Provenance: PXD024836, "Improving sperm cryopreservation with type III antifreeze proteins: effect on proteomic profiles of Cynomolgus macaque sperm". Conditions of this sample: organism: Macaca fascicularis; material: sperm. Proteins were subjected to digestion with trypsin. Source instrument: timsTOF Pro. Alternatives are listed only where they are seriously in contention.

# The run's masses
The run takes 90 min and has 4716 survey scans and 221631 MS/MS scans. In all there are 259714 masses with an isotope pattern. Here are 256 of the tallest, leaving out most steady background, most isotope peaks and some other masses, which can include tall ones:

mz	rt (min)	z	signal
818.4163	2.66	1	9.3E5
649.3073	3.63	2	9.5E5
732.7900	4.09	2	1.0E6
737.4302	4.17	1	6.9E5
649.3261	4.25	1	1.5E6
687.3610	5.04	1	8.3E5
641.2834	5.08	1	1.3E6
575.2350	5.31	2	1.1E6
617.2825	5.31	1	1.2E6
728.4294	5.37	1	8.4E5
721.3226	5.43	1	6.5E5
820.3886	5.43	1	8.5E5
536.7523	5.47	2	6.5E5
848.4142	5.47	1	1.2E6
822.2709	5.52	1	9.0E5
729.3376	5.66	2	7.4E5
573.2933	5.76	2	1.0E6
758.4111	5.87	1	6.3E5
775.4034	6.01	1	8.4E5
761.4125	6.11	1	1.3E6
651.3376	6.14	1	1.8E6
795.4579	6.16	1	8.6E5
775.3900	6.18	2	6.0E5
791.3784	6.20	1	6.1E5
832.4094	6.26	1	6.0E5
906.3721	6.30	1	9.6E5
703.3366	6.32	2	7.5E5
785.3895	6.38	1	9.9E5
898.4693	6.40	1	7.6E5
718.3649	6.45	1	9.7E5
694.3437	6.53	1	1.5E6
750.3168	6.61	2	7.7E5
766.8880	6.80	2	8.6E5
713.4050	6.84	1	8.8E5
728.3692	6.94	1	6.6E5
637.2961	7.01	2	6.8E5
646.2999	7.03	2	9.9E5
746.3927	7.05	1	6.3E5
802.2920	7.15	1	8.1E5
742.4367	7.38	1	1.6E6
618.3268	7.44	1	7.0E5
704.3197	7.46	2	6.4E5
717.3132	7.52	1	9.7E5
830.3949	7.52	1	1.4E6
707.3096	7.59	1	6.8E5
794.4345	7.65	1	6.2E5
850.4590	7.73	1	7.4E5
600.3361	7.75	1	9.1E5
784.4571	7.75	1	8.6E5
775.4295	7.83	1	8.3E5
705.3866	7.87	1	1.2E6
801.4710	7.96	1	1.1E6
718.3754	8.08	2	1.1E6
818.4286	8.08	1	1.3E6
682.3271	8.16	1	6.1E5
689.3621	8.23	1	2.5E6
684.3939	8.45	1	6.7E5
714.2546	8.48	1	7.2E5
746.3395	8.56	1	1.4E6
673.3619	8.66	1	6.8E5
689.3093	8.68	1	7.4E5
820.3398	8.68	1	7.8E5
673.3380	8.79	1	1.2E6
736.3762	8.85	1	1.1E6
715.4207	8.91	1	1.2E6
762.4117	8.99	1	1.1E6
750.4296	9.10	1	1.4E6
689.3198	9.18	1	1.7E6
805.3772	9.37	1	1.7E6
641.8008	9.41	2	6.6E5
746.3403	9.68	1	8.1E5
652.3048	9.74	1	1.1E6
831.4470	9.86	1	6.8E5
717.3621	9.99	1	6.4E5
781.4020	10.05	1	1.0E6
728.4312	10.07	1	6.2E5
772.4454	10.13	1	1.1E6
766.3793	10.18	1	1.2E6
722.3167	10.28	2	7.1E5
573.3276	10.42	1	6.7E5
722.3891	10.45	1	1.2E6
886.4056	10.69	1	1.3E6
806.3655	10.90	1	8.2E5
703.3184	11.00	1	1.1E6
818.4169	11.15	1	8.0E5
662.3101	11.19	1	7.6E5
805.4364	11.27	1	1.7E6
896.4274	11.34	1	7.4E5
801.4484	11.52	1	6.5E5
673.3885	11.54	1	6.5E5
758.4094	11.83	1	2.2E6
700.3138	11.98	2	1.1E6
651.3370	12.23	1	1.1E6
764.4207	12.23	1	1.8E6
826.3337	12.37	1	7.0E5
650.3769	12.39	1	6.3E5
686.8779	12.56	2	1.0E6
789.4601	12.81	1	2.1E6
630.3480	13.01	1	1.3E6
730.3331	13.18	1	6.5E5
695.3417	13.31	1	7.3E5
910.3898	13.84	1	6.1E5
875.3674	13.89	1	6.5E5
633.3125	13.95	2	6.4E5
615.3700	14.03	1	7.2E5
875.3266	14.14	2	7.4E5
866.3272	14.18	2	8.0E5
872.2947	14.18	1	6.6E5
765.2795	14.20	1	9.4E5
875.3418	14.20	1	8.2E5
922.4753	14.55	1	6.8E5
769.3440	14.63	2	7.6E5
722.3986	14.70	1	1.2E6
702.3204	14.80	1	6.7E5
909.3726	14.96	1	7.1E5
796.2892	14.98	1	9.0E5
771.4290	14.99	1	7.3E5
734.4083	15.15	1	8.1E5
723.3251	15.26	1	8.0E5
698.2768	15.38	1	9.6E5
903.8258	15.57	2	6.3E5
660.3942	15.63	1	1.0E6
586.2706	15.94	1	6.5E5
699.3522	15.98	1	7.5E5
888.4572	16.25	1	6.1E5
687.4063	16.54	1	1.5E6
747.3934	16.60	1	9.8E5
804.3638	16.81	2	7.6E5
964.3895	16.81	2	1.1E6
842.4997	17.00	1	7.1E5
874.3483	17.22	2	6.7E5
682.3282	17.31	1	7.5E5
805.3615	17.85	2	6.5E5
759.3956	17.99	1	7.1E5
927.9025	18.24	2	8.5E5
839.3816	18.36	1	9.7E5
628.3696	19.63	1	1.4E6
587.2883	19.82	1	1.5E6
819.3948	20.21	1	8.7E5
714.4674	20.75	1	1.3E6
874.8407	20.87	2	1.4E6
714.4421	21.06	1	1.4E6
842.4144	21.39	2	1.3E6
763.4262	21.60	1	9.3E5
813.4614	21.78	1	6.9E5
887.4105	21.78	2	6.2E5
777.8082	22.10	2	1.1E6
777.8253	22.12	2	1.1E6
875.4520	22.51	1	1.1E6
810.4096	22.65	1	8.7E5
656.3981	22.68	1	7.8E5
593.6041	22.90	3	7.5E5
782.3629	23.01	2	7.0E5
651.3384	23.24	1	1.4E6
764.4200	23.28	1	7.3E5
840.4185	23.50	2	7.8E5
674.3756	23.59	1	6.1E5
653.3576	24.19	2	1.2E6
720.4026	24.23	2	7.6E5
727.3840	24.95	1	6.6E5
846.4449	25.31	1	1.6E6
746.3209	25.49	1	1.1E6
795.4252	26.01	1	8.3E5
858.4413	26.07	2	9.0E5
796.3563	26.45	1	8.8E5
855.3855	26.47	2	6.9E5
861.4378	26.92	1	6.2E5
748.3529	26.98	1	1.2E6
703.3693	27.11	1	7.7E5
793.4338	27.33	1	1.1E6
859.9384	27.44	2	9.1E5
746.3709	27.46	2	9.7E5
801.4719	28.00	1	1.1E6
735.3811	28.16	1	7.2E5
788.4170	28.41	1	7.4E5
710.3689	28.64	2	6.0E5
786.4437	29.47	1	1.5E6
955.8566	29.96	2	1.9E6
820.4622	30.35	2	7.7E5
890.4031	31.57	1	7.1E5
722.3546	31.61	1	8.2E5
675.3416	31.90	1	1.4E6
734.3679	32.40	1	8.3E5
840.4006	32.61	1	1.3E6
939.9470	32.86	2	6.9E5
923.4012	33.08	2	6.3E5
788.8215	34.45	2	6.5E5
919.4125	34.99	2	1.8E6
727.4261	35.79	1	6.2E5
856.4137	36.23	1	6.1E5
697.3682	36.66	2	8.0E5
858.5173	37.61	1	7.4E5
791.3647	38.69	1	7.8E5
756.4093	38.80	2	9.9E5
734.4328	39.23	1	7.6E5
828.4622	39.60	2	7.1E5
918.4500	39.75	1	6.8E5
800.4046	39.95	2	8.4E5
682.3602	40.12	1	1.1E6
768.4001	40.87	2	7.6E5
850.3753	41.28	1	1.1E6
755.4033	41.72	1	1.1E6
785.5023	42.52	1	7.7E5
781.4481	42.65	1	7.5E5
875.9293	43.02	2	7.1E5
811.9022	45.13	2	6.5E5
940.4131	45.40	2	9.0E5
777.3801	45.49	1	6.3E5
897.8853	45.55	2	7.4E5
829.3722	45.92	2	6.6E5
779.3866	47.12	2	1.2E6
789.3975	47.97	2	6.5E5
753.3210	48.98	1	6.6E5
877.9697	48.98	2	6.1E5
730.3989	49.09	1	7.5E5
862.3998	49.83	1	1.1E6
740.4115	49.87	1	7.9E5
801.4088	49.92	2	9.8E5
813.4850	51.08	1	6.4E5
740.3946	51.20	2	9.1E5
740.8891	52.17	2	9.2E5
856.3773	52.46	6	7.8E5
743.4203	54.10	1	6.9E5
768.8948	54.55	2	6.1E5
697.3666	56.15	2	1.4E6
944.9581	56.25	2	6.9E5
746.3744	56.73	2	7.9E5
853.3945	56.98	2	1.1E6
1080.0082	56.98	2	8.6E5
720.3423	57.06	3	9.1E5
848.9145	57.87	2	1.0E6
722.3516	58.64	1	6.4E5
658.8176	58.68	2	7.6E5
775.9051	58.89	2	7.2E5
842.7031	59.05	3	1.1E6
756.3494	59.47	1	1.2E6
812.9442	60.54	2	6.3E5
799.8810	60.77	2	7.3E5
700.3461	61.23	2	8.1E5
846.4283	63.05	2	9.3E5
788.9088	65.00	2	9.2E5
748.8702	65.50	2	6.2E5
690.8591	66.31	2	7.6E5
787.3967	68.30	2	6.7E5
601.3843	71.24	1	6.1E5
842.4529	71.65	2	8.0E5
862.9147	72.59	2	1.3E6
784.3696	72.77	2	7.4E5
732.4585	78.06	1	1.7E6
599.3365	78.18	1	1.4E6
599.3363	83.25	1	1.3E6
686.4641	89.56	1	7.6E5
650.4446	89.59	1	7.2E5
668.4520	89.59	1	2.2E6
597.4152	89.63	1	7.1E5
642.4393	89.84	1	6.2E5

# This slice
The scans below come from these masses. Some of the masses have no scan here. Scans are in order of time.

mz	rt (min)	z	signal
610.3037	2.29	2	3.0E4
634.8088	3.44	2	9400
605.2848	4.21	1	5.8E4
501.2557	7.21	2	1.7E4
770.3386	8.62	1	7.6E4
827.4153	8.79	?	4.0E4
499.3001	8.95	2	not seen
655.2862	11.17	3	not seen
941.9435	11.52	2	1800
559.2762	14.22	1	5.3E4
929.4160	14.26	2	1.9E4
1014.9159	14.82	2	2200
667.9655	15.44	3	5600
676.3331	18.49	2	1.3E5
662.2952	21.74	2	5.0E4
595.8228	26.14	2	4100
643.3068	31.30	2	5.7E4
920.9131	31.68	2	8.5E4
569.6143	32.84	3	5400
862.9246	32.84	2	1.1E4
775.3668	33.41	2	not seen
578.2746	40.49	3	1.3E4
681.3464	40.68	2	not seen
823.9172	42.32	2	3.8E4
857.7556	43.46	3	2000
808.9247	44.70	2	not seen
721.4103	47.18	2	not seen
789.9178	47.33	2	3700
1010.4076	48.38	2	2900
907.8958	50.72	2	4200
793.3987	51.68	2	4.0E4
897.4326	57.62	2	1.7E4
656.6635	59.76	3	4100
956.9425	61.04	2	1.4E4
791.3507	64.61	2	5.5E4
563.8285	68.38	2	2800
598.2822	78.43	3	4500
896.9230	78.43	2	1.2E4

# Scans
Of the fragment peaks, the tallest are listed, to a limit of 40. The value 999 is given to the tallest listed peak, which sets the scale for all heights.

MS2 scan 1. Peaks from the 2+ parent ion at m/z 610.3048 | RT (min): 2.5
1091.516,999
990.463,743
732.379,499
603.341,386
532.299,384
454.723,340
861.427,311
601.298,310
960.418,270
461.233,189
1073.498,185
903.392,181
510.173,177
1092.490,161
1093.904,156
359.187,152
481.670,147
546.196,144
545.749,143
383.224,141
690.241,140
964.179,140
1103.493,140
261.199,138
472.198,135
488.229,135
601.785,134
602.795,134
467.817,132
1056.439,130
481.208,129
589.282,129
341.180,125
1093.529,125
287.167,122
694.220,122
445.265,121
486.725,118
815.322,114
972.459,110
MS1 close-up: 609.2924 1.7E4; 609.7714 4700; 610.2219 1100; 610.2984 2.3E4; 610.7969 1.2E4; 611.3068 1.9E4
Peaks accounted for: 445.265 -> y4; 532.299 -> y5 +S; 603.341 -> y6 +A; 732.379 -> y7 +E; 861.427 -> y8 +E; 990.463 -> y9 +E; 1091.516 -> y10 +T; 359.187 -> b3 +KTE; 488.229 -> b4 +E; 903.392 -> b8; 960.418 -> b9 +G; 1073.498 -> b10 +I; 972.459 -> y9-H2O; 486.725 -> y9-H2O++; 341.180 -> b3-H2O; 472.198 -> b9-NH3++; 601.298 -> p-H2O++; 601.785 -> p-NH3++
Candidates, best first:
1) KTEEEASQGIK	confident

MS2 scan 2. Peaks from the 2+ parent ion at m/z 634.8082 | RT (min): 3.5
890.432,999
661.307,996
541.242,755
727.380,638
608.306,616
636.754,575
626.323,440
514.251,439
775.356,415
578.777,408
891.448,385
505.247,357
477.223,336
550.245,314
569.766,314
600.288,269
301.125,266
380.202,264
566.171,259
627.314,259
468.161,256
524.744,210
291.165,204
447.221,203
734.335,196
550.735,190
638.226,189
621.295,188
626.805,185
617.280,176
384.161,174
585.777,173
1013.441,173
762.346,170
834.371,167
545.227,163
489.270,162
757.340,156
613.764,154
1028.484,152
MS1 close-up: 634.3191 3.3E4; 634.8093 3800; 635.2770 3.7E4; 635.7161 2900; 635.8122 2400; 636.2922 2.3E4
Peaks accounted for: 291.165 -> y3 +GSK; 477.223 -> y5 +GE; 661.307 -> y7 +PS; 775.356 -> y8 +N; 1013.441 -> y10 +TH; 608.306 -> b6; 757.340 -> y8-H2O
Candidates, best first:
1) AALTHNPSGEGSK	leaning

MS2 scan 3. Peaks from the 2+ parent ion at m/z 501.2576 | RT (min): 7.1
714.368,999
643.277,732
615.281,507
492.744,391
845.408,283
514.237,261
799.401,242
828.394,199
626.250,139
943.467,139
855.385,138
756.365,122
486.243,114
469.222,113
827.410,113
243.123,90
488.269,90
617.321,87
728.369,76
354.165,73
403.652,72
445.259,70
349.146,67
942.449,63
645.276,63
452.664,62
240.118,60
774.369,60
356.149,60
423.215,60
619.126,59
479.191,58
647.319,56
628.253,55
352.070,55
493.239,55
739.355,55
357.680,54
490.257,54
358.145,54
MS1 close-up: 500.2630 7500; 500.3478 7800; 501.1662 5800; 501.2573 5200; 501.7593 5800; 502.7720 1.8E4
Peaks accounted for: 488.269 -> y4; 617.321 -> y5 +E; 714.368 -> y6 +P; 845.408 -> y7 +M; 423.215 -> y7++; 514.237 -> b4; 643.277 -> b5 +E; 756.365 -> b6 +L; 827.410 -> b7 +A; 828.394 -> y7-NH3; 626.250 -> b5-NH3; 486.243 -> a4; 728.369 -> a6; 799.401 -> a7; 492.744 -> p-NH3++; 469.222 -> int PEEL
Candidates, best first:
1) RMPEELAR	confident

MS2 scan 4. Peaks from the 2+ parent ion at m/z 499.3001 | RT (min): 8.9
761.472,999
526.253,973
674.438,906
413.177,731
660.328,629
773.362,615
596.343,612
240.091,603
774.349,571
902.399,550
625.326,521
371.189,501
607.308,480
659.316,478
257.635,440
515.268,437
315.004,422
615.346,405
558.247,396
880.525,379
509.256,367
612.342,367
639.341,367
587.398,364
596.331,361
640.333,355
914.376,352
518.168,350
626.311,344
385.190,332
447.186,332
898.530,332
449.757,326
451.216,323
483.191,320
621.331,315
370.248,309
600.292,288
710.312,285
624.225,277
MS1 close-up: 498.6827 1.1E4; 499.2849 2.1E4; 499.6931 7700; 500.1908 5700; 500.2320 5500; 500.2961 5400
Peaks accounted for: 674.438 -> y6; 761.472 -> y7 +S; 898.530 -> y8 +H; 625.326 -> b6; 880.525 -> y8-H2O
Candidates, best first:
1) VHSSTLLIK	confident

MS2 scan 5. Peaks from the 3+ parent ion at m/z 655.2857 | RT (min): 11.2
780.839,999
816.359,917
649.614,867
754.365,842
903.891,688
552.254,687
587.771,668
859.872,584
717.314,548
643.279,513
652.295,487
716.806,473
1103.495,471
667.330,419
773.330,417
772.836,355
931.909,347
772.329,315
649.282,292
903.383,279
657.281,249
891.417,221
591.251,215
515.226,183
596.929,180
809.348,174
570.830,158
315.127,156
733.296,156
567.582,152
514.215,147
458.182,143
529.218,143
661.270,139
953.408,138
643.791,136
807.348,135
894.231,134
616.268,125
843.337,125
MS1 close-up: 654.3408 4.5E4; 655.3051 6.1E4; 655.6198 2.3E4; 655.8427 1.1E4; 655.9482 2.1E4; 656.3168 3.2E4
Peaks accounted for: 667.330 -> y5; 754.365 -> y6 +S; 891.417 -> y7 +H; 1103.495 -> y9 +PD; 552.254 -> y9++; 587.771 -> y10++ +A; 652.295 -> y11++ +E; 716.806 -> y12++ +E; 780.839 -> y13++ +Q; 816.359 -> y14++ +A; 859.872 -> y15++ +S; 903.383 -> y16++ +S; 931.909 -> y17++ +G; 661.270 -> b7; 643.279 -> y11-H2O++; 772.329 -> y13-NH3++; 807.348 -> y14-H2O++; 315.127 -> b4-H2O; 514.215 -> b6-H2O; 843.337 -> b9-H2O; 649.282 -> p-H2O+++; 649.614 -> p-NH3+++; 458.182 -> int AQEE; 717.314 -> y12++ isotope; 772.836 -> y13-NH3++ isotope
Candidates, best first:
1) TGSSAQEEAPDHSYESLR	confident

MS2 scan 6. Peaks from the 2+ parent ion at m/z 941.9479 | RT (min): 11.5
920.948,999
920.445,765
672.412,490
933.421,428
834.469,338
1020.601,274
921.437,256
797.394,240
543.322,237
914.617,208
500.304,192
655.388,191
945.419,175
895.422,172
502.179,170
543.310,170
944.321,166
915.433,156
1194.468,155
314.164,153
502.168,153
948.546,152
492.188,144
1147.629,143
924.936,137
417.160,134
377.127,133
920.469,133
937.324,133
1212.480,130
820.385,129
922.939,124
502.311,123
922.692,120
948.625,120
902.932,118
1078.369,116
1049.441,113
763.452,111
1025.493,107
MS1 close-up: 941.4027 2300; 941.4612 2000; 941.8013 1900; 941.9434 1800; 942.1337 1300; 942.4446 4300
Peaks accounted for: 543.322 -> y5; 834.469 -> y7 +YK; 1147.629 -> y10 +EAL; 797.394 -> y14++; 1049.441 -> b10; 1212.480 -> b11 +Y; 502.179 -> b5-H2O; 1194.468 -> b11-H2O; 933.421 -> p-NH3++
Candidates, best first:
1) SSDTESEEALYKPGAKK(carb)	doubtful
2) SSDTESEEALYKPGAK(carb)K	doubtful
The peaks do not settle the modification site.

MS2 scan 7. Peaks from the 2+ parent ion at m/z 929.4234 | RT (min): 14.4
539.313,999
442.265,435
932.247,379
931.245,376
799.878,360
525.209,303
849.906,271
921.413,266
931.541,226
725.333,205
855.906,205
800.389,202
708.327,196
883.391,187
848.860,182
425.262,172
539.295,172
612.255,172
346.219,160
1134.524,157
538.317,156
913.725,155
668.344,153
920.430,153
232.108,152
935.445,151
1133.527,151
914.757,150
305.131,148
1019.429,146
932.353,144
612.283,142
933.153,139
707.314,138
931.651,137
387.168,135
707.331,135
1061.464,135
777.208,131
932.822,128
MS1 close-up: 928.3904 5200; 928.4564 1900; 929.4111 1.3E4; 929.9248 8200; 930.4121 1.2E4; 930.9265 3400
Peaks accounted for: 442.265 -> y4; 539.313 -> y5 +P; 668.344 -> y6 +E; 1133.527 -> y10; 799.878 -> y14++; 525.209 -> b4; 612.255 -> b5 +S; 725.333 -> b6 +L; 1019.429 -> b8 +YM; 707.331 -> b6-H2O; 708.327 -> b6-NH3; 232.108 -> a2; 920.430 -> p-H2O++; 1134.524 -> y10 isotope
Candidates, best first:
1) C(cam)VHQSLYMGNEPPPTK	fairly confident

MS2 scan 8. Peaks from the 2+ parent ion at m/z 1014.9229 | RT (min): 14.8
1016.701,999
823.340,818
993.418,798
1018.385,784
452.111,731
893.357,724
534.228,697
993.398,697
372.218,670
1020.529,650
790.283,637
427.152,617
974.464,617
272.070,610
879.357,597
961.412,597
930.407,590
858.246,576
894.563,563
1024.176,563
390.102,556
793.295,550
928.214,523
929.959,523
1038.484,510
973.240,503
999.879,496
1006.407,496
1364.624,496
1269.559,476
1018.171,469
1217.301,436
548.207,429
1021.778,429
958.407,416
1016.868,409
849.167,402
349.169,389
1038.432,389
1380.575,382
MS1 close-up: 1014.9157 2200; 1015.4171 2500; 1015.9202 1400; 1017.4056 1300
Peaks accounted for: 1380.575 -> y12; 893.357 -> y16++; 548.207 -> b5; 1006.407 -> p-NH3++
Candidates, best first:
1) DKGC(cam)STLDDTIGTC(cam)NDEK	fairly confident

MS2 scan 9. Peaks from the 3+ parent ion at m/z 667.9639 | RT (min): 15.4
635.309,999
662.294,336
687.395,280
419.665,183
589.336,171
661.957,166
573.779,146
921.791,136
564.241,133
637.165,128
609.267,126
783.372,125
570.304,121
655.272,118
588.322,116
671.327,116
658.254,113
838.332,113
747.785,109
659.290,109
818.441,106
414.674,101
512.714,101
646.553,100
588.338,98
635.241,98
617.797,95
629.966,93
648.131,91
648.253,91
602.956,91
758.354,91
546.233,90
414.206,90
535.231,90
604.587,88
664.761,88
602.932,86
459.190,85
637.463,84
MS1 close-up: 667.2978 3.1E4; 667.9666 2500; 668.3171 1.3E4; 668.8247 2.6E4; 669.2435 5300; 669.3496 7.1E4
Peaks accounted for: 588.338 -> y6; 687.395 -> y7 +V; 818.441 -> y8 +M; 573.779 -> y11++ +PAC(cam); 512.714 -> b10++; 658.254 -> b12++ +C(cam)M; 671.327 -> b7-H2O; 758.354 -> b8-H3PO4; 838.332 -> b8-H2O; 419.665 -> b8-H2O++; 609.267 -> b12-H3PO4++; 747.785 -> b14-NH3++; 635.309 -> p-H3PO4+++; 661.957 -> p-H2O+++; 662.294 -> p-NH3+++
Candidates, best first:
1) RGPSGPHS(ph)PAC(cam)MVPAATTK	tentative
2) RGPS(ph)GPHSPAC(cam)MVPAATTK	doubtful
The peaks do not settle the modification site.

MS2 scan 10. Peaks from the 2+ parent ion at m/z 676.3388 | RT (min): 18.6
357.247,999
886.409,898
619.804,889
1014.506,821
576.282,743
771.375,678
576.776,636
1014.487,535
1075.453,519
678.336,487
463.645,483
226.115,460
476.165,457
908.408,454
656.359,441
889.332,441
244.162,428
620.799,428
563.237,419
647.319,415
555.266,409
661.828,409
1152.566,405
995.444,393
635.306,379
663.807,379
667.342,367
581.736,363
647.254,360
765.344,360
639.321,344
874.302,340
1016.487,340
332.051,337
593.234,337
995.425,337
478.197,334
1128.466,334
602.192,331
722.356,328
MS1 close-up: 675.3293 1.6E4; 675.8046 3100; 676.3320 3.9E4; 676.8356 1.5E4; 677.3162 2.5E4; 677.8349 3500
Peaks accounted for: 244.162 -> y2 +PK; 357.247 -> y3 +L; 656.359 -> y6 +SPD; 771.375 -> y7 +D; 886.409 -> y8 +D; 1014.506 -> y9 +K; 576.282 -> y10++ +H; 619.804 -> y11++ +S; 995.444 -> b9; 639.321 -> y6-NH3; 765.344 -> b7-H2O; 667.342 -> p-H2O++
Candidates, best first:
1) LSHKDDSPDLPK	confident

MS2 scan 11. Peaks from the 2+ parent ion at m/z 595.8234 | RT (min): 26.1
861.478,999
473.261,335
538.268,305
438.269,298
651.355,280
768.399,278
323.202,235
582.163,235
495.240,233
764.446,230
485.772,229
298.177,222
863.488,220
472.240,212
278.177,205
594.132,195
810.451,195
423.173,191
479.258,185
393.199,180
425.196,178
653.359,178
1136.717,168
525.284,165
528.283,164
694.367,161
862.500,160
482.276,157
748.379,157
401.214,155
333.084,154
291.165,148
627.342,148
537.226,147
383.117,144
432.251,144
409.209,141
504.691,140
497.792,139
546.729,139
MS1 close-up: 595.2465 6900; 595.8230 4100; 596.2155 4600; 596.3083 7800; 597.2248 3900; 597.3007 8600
Peaks accounted for: 401.214 -> y3 +PER; 538.268 -> y4 +H; 651.355 -> y5 +L; 764.446 -> y6 +L; 861.478 -> y7 +P; 473.261 -> y8-NH3++; 409.209 -> b4-H2O
Candidates, best first:
1) VETPLLHPER	confident

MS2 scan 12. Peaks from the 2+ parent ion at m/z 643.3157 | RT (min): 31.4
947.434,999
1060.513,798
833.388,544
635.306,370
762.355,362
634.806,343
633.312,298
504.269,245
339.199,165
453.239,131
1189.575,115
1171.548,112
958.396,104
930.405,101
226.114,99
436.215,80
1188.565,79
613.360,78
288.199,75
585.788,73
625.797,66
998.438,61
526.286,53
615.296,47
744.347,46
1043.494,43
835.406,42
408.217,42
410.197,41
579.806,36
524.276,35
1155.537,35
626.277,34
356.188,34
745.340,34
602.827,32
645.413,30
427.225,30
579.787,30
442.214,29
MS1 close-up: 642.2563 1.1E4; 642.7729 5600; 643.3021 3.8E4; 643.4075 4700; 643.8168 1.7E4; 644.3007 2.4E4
Peaks accounted for: 288.199 -> y2 +IR; 504.269 -> y4 +SE; 633.312 -> y5 +E; 762.355 -> y6 +E; 833.388 -> y7 +A; 947.434 -> y8 +N; 1060.513 -> y9 +I; 1188.565 -> y10 +Q; 226.114 -> b2 +PQ; 339.199 -> b3 +I; 453.239 -> b4 +N; 524.276 -> b5 +A; 998.438 -> b9; 615.296 -> y5-H2O; 744.347 -> y6-H2O; 930.405 -> y8-NH3; 1043.494 -> y9-NH3; 1171.548 -> y10-NH3; 585.788 -> y10-H2O++; 436.215 -> b4-NH3; 635.306 -> b6-H2O; 634.806 -> p-NH3++; 356.188 -> int QIN; 427.225 -> int QINA; 1189.575 -> y10 isotope
Candidates, best first:
1) PQINAEESEIR	confident

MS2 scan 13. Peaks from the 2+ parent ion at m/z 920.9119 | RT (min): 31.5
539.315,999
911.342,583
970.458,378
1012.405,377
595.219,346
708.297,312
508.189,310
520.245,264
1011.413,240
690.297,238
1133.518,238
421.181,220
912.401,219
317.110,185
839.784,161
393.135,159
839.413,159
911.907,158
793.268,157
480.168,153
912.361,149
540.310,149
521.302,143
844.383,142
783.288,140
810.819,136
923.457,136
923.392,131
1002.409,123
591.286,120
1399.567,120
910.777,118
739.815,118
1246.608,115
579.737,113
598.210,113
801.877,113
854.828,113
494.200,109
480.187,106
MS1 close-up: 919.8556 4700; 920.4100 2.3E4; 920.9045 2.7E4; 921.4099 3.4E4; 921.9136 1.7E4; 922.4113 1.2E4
Peaks accounted for: 539.315 -> y5; 839.413 -> y8 +GNE; 970.458 -> y9 +M; 1133.518 -> y10 +Y; 1246.608 -> y11 +L; 508.189 -> b4; 595.219 -> b5 +S; 1002.409 -> b8 +LYM; 1399.567 -> b12; 521.302 -> y5-H2O; 690.297 -> b6-H2O; 739.815 -> b13-H2O++; 911.907 -> p-H2O++; 912.401 -> p-NH3++
Candidates, best first:
1) C(pyrocam)VHQSLYMGNEPPPTK	doubtful

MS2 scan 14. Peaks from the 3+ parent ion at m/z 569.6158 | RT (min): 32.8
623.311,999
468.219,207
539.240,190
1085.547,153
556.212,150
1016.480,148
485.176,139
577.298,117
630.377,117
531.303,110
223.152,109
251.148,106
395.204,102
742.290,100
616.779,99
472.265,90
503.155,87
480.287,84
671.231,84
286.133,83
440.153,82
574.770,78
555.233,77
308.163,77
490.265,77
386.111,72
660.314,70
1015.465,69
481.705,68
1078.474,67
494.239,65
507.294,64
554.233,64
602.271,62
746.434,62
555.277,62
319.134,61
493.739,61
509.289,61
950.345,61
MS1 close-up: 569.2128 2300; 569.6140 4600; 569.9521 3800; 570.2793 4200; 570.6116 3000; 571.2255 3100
Peaks accounted for: 630.377 -> y6; 251.148 -> b2 +HI; 395.204 -> b4 +GS; 623.311 -> b6 +ID; 539.240 -> b10++; 223.152 -> a2; 554.233 -> int PT(-h2o)C(cam)NV
Candidates, best first:
1) HIGSIDPT(-h2o)C(cam)NVADVVK	tentative

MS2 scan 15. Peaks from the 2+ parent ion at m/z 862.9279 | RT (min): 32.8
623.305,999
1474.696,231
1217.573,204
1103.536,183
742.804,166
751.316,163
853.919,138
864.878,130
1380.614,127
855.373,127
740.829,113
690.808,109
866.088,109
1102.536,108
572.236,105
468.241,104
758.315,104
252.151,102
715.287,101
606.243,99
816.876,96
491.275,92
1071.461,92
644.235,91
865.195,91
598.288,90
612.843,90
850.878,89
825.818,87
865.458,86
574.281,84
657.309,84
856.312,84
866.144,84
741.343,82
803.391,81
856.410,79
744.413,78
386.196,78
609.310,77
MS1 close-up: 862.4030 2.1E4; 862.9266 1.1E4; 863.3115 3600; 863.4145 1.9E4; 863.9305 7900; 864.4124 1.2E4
Peaks accounted for: 744.413 -> y7; 1102.536 -> y10 +PTC(cam); 1217.573 -> y11 +D; 1474.696 -> y14 +GSI; 623.305 -> b6; 1380.614 -> b13; 690.808 -> b13++; 657.309 -> y12-NH3++; 803.391 -> b8-H2O; 853.919 -> p-H2O++
Candidates, best first:
1) HIGSIDPTC(cam)NVADVVK	fairly confident

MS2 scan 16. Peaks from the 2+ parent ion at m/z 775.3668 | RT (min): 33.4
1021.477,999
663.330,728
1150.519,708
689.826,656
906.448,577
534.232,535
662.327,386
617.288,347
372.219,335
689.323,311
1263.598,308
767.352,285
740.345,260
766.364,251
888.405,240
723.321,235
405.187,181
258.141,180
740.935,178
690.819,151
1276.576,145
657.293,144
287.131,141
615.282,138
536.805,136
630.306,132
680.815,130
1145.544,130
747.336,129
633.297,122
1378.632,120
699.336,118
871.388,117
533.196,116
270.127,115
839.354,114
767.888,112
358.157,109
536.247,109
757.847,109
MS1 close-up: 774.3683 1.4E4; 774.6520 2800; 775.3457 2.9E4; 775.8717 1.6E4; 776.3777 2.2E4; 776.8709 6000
Peaks accounted for: 405.187 -> y3 +EEK; 534.232 -> y4 +E; 662.327 -> y5 +K; 906.448 -> y7 +ML; 1021.477 -> y8 +D; 1150.519 -> y9 +E; 1263.598 -> y10 +L; 689.323 -> y11++ +N; 287.131 -> b3 +ATN; 888.405 -> b8; 1145.544 -> b10 +KE; 258.141 -> y2-H2O; 680.815 -> y11-NH3++; 871.388 -> b8-NH3; 766.364 -> p-H2O++; 358.157 -> int LED
Candidates, best first:
1) ATNLEDMLKEEEK	confident

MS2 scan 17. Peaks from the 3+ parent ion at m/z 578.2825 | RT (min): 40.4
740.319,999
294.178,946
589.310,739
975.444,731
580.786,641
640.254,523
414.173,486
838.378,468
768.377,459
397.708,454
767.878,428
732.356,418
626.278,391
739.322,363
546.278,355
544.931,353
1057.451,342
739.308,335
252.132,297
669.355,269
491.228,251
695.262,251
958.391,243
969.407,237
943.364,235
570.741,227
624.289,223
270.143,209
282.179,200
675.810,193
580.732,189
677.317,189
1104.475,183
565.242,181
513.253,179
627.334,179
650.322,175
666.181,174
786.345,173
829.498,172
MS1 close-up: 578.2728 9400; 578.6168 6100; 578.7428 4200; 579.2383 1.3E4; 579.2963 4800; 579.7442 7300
Peaks accounted for: 294.178 -> y2 +FK; 624.289 -> y5 +NTD; 739.322 -> y6 +N(deam); 838.378 -> y7 +V; 975.444 -> y8 +H; 1104.475 -> y9 +E; 626.278 -> y10++ +F; 675.810 -> y11++ +V; 732.356 -> y12++ +L; 767.878 -> y13++ +A; 270.143 -> b3 +TPA; 252.132 -> b3-H2O; 546.278 -> b10-H2O++; 282.179 -> int PAL; 414.173 -> int FEH; 768.377 -> y13++ isotope
Candidates, best first:
1) TPALVFEHVN(deam)NTDFK	fairly confident
2) TPALVFEHVNN(deam)TDFK	doubtful
The peaks do not settle the modification site.

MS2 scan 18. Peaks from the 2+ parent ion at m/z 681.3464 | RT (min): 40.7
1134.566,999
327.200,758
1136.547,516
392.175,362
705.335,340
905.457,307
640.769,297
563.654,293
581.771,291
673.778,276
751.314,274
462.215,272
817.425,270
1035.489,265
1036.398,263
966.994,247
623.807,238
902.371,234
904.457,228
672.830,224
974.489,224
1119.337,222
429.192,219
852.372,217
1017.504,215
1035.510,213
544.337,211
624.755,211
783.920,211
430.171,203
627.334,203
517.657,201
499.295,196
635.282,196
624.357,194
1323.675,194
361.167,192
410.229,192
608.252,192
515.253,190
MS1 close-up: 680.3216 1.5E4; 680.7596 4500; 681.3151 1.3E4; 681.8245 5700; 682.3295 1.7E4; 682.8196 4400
Peaks accounted for: 462.215 -> y4; 817.425 -> y7 +LEL; 904.457 -> y8 +S; 1035.510 -> y9 +M; 1134.566 -> y10 +V; 327.200 -> b3 +VQV; 672.830 -> p-NH3++; 429.192 -> int LEDA
Candidates, best first:
1) VQVMSLELEDAK	fairly confident

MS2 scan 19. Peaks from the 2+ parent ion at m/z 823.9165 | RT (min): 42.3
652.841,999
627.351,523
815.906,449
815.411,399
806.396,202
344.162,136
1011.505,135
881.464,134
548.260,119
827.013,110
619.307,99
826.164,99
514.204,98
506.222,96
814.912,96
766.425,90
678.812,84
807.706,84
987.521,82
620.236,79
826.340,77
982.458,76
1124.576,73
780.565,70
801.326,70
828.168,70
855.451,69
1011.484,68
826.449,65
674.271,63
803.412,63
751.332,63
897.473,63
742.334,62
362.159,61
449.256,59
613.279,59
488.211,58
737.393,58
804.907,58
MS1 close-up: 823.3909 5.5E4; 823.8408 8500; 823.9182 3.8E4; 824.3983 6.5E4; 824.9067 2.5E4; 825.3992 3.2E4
Peaks accounted for: 627.351 -> y5; 449.256 -> y7++ +NR; 652.841 -> y10++ +YLM; 506.222 -> b4; 619.307 -> b5 +L; 766.425 -> y6-NH3; 1011.505 -> y8-NH3; 488.211 -> b4-H2O; 814.912 -> p-H2O++; 815.411 -> p-NH3++; 815.906 -> p-NH3++ isotope
Candidates, best first:
1) NIDYLMNRPQNLR	fairly confident

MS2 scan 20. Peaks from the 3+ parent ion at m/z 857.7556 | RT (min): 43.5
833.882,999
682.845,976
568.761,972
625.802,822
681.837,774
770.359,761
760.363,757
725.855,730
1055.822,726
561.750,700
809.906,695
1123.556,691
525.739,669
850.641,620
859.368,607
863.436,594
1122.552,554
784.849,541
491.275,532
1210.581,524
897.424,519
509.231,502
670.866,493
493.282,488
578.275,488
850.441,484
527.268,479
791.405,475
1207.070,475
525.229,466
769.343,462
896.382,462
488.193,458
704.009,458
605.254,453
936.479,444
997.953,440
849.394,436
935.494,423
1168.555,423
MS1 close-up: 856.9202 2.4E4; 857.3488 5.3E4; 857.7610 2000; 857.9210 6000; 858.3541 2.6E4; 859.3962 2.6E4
Peaks accounted for: 491.275 -> y5; 1122.552 -> y11; 935.494 -> y18++; 568.761 -> b10++; 681.837 -> b12++ +II; 760.363 -> b14-NH3++; 1123.556 -> y11 isotope
Candidates, best first:
1) AEDKEEPLHSIISSTESVQGSISK	tentative

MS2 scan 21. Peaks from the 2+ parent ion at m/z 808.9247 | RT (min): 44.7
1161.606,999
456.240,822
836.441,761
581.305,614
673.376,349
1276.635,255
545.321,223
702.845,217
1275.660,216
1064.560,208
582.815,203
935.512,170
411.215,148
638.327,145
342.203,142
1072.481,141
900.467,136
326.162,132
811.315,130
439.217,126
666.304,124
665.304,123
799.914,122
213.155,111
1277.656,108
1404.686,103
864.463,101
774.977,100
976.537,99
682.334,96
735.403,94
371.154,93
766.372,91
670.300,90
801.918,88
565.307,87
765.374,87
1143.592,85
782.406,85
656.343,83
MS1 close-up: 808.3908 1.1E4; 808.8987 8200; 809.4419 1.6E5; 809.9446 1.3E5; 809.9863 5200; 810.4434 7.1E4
Peaks accounted for: 545.321 -> y5; 673.376 -> y6 +Q; 836.441 -> y7 +Y; 935.512 -> y8 +V; 1064.560 -> y9 +E; 1161.606 -> y10 +P; 581.305 -> y10++; 1275.660 -> y11 +N; 638.327 -> y11++; 1404.686 -> y12 +E; 702.845 -> y12++; 213.155 -> b2 +IV; 342.203 -> b3 +E; 456.240 -> b4 +N; 682.334 -> b6 +PE; 1143.592 -> y10-H2O; 439.217 -> b4-NH3; 665.304 -> b6-NH3; 799.914 -> p-H2O++
Candidates, best first:
1) IVENPEVYQGLLDK	confident

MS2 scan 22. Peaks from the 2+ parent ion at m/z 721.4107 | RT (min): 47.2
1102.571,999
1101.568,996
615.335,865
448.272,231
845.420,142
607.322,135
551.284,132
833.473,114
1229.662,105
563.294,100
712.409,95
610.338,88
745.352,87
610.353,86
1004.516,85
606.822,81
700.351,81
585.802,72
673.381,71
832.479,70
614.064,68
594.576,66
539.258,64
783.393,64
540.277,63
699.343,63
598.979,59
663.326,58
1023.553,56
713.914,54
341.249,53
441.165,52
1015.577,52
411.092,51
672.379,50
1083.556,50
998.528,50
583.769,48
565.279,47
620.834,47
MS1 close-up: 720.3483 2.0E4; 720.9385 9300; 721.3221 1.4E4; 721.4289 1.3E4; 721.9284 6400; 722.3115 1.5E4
Peaks accounted for: 448.272 -> y4; 563.294 -> y5 +D; 832.479 -> y8 +LGV; 1004.516 -> y10 +GD; 1101.568 -> y11 +P; 551.284 -> y11++; 1229.662 -> y12 +K; 615.335 -> y12++; 341.249 -> b3 +VIK; 610.353 -> b6 +PGD; 1083.556 -> y11-H2O; 606.822 -> y12-NH3++; 712.409 -> p-H2O++; 1102.571 -> y11 isotope
Candidates, best first:
1) VIKPGDLGVDLTSK	fairly confident

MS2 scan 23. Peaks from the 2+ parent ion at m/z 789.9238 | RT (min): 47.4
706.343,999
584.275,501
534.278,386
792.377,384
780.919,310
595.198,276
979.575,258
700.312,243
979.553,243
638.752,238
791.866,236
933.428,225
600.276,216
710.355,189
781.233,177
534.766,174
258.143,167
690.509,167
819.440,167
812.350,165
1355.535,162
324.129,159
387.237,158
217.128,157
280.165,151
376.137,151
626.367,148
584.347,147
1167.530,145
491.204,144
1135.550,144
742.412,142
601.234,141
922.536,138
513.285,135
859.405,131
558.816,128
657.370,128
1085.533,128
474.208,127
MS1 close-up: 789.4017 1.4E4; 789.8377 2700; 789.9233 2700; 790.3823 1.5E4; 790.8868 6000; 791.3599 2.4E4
Peaks accounted for: 979.575 -> y9; 558.816 -> y10++ +H; 600.276 -> b5; 534.278 -> b10-H2O++; 780.919 -> p-H2O++
Candidates, best first:
1) VFSEHGLLTTIAYK	doubtful
2) VFSEHGLLTTLAYK	doubtful
Mass alone cannot separate the I and L versions.

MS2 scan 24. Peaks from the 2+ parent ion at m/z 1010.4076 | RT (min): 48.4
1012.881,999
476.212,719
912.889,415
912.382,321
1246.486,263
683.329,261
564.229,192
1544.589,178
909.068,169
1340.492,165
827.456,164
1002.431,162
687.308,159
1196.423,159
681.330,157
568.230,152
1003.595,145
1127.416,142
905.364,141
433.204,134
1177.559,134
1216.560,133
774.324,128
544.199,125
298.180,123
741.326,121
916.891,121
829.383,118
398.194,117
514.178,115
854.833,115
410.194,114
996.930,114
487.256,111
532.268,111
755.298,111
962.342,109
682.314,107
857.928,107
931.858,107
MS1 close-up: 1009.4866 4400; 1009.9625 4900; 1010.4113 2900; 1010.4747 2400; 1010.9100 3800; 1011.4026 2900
Peaks accounted for: 476.212 -> y4; 687.308 -> y6 +PN; 774.324 -> y7 +S; 681.330 -> b6; 1246.486 -> b11; 1544.589 -> b14 +SPN; 433.204 -> b4-H2O; 1127.416 -> b10-H2O
Candidates, best first:
1) SYLSMVGSC(cam)C(cam)TSPNPTVC(cam)	tentative

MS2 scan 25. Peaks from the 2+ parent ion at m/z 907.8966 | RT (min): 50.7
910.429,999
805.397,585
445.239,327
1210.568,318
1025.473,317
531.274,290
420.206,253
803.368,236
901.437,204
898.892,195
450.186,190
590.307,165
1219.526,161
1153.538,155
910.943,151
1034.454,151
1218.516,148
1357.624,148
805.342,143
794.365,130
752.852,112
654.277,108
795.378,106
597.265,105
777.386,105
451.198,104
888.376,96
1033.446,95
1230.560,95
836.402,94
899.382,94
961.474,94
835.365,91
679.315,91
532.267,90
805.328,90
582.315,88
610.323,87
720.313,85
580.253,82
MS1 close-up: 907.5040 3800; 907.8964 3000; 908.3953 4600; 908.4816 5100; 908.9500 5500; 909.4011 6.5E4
Peaks accounted for: 805.342 -> y7; 1033.446 -> y9 +DI; 1218.516 -> y11 +GQ; 450.186 -> b5; 597.265 -> b6 +F; 654.277 -> b7 +G; 451.198 -> y8-NH3++; 835.365 -> y15-NH3++; 898.892 -> p-H2O++; 899.382 -> p-NH3++; 1219.526 -> y11 isotope
Candidates, best first:
1) GAGYTFGQDISETFNHA	leaning

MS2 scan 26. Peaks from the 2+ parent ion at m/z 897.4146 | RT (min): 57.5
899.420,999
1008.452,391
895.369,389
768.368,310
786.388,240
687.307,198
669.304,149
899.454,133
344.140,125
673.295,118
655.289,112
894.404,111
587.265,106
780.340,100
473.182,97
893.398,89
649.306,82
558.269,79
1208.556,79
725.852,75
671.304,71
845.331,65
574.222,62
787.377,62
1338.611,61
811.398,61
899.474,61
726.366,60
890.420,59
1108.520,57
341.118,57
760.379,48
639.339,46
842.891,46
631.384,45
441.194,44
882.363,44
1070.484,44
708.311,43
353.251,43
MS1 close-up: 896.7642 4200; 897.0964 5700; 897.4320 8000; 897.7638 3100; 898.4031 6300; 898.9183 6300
Peaks accounted for: 649.306 -> y5; 780.340 -> y6 +M; 895.369 -> y7 +N(deam); 1008.452 -> y8 +I; 1208.556 -> y10 +TV; 669.304 -> y11++ +E; 725.852 -> y12++ +I; 344.140 -> b3 +IDD; 687.307 -> b6 +IET; 786.388 -> b7 +V; 899.474 -> b8 +I; 768.368 -> b7-H2O; 473.182 -> int DDIE
Candidates, best first:
1) IDDIETVIN(deam)MLC(cam)NSR	confident

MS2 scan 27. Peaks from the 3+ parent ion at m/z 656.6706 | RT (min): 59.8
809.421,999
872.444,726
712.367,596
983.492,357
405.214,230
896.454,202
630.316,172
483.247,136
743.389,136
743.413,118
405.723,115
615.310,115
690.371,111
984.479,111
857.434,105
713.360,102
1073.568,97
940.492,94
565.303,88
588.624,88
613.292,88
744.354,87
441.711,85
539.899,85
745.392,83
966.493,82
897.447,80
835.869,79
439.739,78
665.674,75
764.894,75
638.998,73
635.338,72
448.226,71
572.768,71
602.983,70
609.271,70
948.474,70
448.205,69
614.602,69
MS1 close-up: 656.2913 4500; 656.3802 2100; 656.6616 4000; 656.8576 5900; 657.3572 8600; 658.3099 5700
Peaks accounted for: 565.303 -> y4; 712.367 -> y5 +F; 809.421 -> y6 +P; 405.214 -> y6++; 896.454 -> y7 +S; 983.492 -> y8 +S; 743.389 -> y12++; 483.247 -> b4; 630.316 -> b5 +F; 743.413 -> b6 +L; 872.444 -> b7 +E; 897.447 -> b15++; 613.292 -> b5-NH3; 615.310 -> int PEQFL
Candidates, best first:
1) KPEQFLEISSPFLNYR	confident

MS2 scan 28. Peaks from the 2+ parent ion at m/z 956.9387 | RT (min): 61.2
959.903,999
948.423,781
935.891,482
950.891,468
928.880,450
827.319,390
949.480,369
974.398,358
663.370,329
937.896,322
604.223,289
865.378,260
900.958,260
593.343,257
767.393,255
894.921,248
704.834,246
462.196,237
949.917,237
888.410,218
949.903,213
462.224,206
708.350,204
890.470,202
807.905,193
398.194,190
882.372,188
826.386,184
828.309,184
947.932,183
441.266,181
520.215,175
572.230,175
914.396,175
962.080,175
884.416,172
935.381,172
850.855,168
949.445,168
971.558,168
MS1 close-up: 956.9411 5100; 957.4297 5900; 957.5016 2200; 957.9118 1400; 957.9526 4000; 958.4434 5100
Peaks accounted for: 663.370 -> y6; 827.319 -> b7; 974.398 -> b8 +F; 947.932 -> p-H2O++; 948.423 -> p-NH3++
Candidates, best first:
1) C(cam)LEGTHEFFEAIGFQK	doubtful

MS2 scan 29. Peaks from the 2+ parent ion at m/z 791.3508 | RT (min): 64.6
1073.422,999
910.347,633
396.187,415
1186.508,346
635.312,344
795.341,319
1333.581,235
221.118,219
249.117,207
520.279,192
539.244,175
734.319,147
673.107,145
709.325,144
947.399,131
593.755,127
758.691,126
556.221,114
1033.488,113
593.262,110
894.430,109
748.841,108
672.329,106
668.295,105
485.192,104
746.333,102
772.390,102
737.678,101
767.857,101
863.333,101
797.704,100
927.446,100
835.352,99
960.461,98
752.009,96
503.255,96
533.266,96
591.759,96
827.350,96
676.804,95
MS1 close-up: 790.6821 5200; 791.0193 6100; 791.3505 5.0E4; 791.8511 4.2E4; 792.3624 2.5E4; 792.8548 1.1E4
Peaks accounted for: 520.279 -> y4; 635.312 -> y5 +D; 795.341 -> y6 +C(cam); 910.347 -> y7 +D; 1073.422 -> y8 +Y; 1186.508 -> y9 +I; 593.755 -> y9++; 1333.581 -> y10 +F; 249.117 -> b2 +TF; 396.187 -> b3 +F; 672.329 -> b5 +IY; 947.399 -> b7 +DC(cam); 503.255 -> y4-NH3; 539.244 -> int FIYD
Candidates, best first:
1) TFFIYDC(cam)DPFTR	confident

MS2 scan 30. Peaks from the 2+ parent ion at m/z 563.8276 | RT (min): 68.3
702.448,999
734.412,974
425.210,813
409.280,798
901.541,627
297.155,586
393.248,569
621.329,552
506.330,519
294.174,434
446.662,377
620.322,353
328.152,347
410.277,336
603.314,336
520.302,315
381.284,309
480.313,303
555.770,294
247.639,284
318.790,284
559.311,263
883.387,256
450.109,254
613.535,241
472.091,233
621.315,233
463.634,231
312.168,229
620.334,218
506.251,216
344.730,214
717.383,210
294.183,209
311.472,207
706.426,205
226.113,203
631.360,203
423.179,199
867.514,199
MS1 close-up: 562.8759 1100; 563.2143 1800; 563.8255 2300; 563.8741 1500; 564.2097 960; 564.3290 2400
Peaks accounted for: 393.248 -> y3 +VFK; 506.330 -> y4 +L; 702.448 -> y6 +PV; 901.541 -> y8 +AQ; 297.155 -> b3 +PQA; 425.210 -> b4 +Q; 621.329 -> b6 +PV; 734.412 -> b7 +L; 603.314 -> b6-H2O; 717.383 -> b7-NH3; 409.280 -> int PVLV
Candidates, best first:
1) PQAQPVLVFK	confident

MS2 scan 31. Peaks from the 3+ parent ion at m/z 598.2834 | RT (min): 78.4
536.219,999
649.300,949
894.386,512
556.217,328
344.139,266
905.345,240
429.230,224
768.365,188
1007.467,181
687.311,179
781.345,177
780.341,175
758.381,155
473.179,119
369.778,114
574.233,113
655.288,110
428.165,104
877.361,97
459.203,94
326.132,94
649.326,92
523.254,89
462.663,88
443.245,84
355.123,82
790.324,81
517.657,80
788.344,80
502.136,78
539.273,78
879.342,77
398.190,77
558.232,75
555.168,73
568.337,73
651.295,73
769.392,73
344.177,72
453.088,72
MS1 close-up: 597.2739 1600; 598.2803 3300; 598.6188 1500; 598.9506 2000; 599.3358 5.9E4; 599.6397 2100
Against scan 26, this peptide measures about 0.99 Da lighter. Shared peaks include scan 26's b3, b6, y5 and y6. Moved by the same mass: that scan's y7 to 894.386, y8 to 1007.467.
Peaks accounted for: 536.219 -> y4; 649.300 -> y5 +L; 780.341 -> y6 +M; 894.386 -> y7 +N; 1007.467 -> y8 +I; 344.139 -> b3 +IDD; 687.311 -> b6 +IET; 877.361 -> y7-NH3; 326.132 -> b3-H2O; 768.365 -> b7-H2O; 344.177 -> int IET; 443.245 -> int IETV; 459.203 -> int DIET; 781.345 -> y6 isotope
Candidates, best first:
1) IDDIETVINMLC(cam)NSR	confident

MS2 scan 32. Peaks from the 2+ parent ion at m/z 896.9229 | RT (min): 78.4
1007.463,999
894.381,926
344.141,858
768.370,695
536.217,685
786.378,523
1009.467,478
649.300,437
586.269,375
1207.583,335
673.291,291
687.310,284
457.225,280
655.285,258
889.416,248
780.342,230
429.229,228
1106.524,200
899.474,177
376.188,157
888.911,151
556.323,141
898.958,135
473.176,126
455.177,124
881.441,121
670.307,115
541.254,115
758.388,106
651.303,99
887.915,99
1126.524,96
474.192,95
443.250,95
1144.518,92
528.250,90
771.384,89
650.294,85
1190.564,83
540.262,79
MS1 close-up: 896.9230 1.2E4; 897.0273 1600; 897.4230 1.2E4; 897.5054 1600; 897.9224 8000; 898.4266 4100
Same neutral mass as scan 31, at another charge and at about the same time. Shared peaks include scan 31's b3, b6, y4, y5, y6, y7 and y8.
Peaks accounted for: 376.188 -> y3 +NSR; 536.217 -> y4 +C(cam); 649.300 -> y5 +L; 780.342 -> y6 +M; 894.381 -> y7 +N; 1007.463 -> y8 +I; 1106.524 -> y9 +V; 1207.583 -> y10 +T; 344.141 -> b3 +IDD; 457.225 -> b4 +I; 586.269 -> b5 +E; 687.310 -> b6 +T; 786.378 -> b7 +V; 899.474 -> b8 +I; 1190.564 -> y10-NH3; 768.370 -> b7-H2O; 881.441 -> b8-H2O; 1126.524 -> b10-H2O; 429.229 -> a4; 758.388 -> a7; 887.915 -> p-H2O++
Candidates, best first:
1) IDDIETVINMLC(cam)NSR	confident

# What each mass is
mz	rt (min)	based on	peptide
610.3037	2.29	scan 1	KTEEEASQGIK
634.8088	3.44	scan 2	AALTHNPSGEGSK (uncertain)
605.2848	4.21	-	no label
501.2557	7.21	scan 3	RMPEELAR
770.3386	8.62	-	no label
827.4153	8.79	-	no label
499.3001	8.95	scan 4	VHSSTLLIK
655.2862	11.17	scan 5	TGSSAQEEAPDHSYESLR
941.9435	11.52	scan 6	SSDTESEEALYKPGAKK(carb) (only a guess)
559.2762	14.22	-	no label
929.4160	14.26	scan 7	C(cam)VHQSLYMGNEPPPTK
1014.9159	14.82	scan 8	DKGC(cam)STLDDTIGTC(cam)NDEK
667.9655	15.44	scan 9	RGPSGPHS(ph)PAC(cam)MVPAATTK (site uncertain)
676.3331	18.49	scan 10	LSHKDDSPDLPK
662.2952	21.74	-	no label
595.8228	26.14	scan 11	VETPLLHPER
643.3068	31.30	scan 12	PQINAEESEIR
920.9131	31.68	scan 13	C(pyrocam)VHQSLYMGNEPPPTK (only a guess)
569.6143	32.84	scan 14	HIGSIDPT(-h2o)C(cam)NVADVVK (only a guess)
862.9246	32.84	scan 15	HIGSIDPTC(cam)NVADVVK
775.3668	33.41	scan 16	ATNLEDMLKEEEK
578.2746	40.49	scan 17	TPALVFEHVN(deam)NTDFK (site uncertain)
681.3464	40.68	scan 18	VQVMSLELEDAK
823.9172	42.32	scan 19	NIDYLMNRPQNLR
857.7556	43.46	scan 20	AEDKEEPLHSIISSTESVQGSISK (uncertain)
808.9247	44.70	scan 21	IVENPEVYQGLLDK
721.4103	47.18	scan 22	VIKPGDLGVDLTSK
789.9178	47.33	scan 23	VFSEHGLLTTIAYK (only a guess)
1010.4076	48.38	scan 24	SYLSMVGSC(cam)C(cam)TSPNPTVC(cam) (uncertain)
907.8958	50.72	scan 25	GAGYTFGQDISETFNHA (uncertain)
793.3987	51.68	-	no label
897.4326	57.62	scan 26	IDDIETVIN(deam)MLC(cam)NSR
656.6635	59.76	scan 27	KPEQFLEISSPFLNYR
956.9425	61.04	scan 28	C(cam)LEGTHEFFEAIGFQK (only a guess)
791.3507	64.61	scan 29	TFFIYDC(cam)DPFTR
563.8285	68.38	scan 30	PQAQPVLVFK
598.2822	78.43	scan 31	IDDIETVINMLC(cam)NSR
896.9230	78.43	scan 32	IDDIETVINMLC(cam)NSR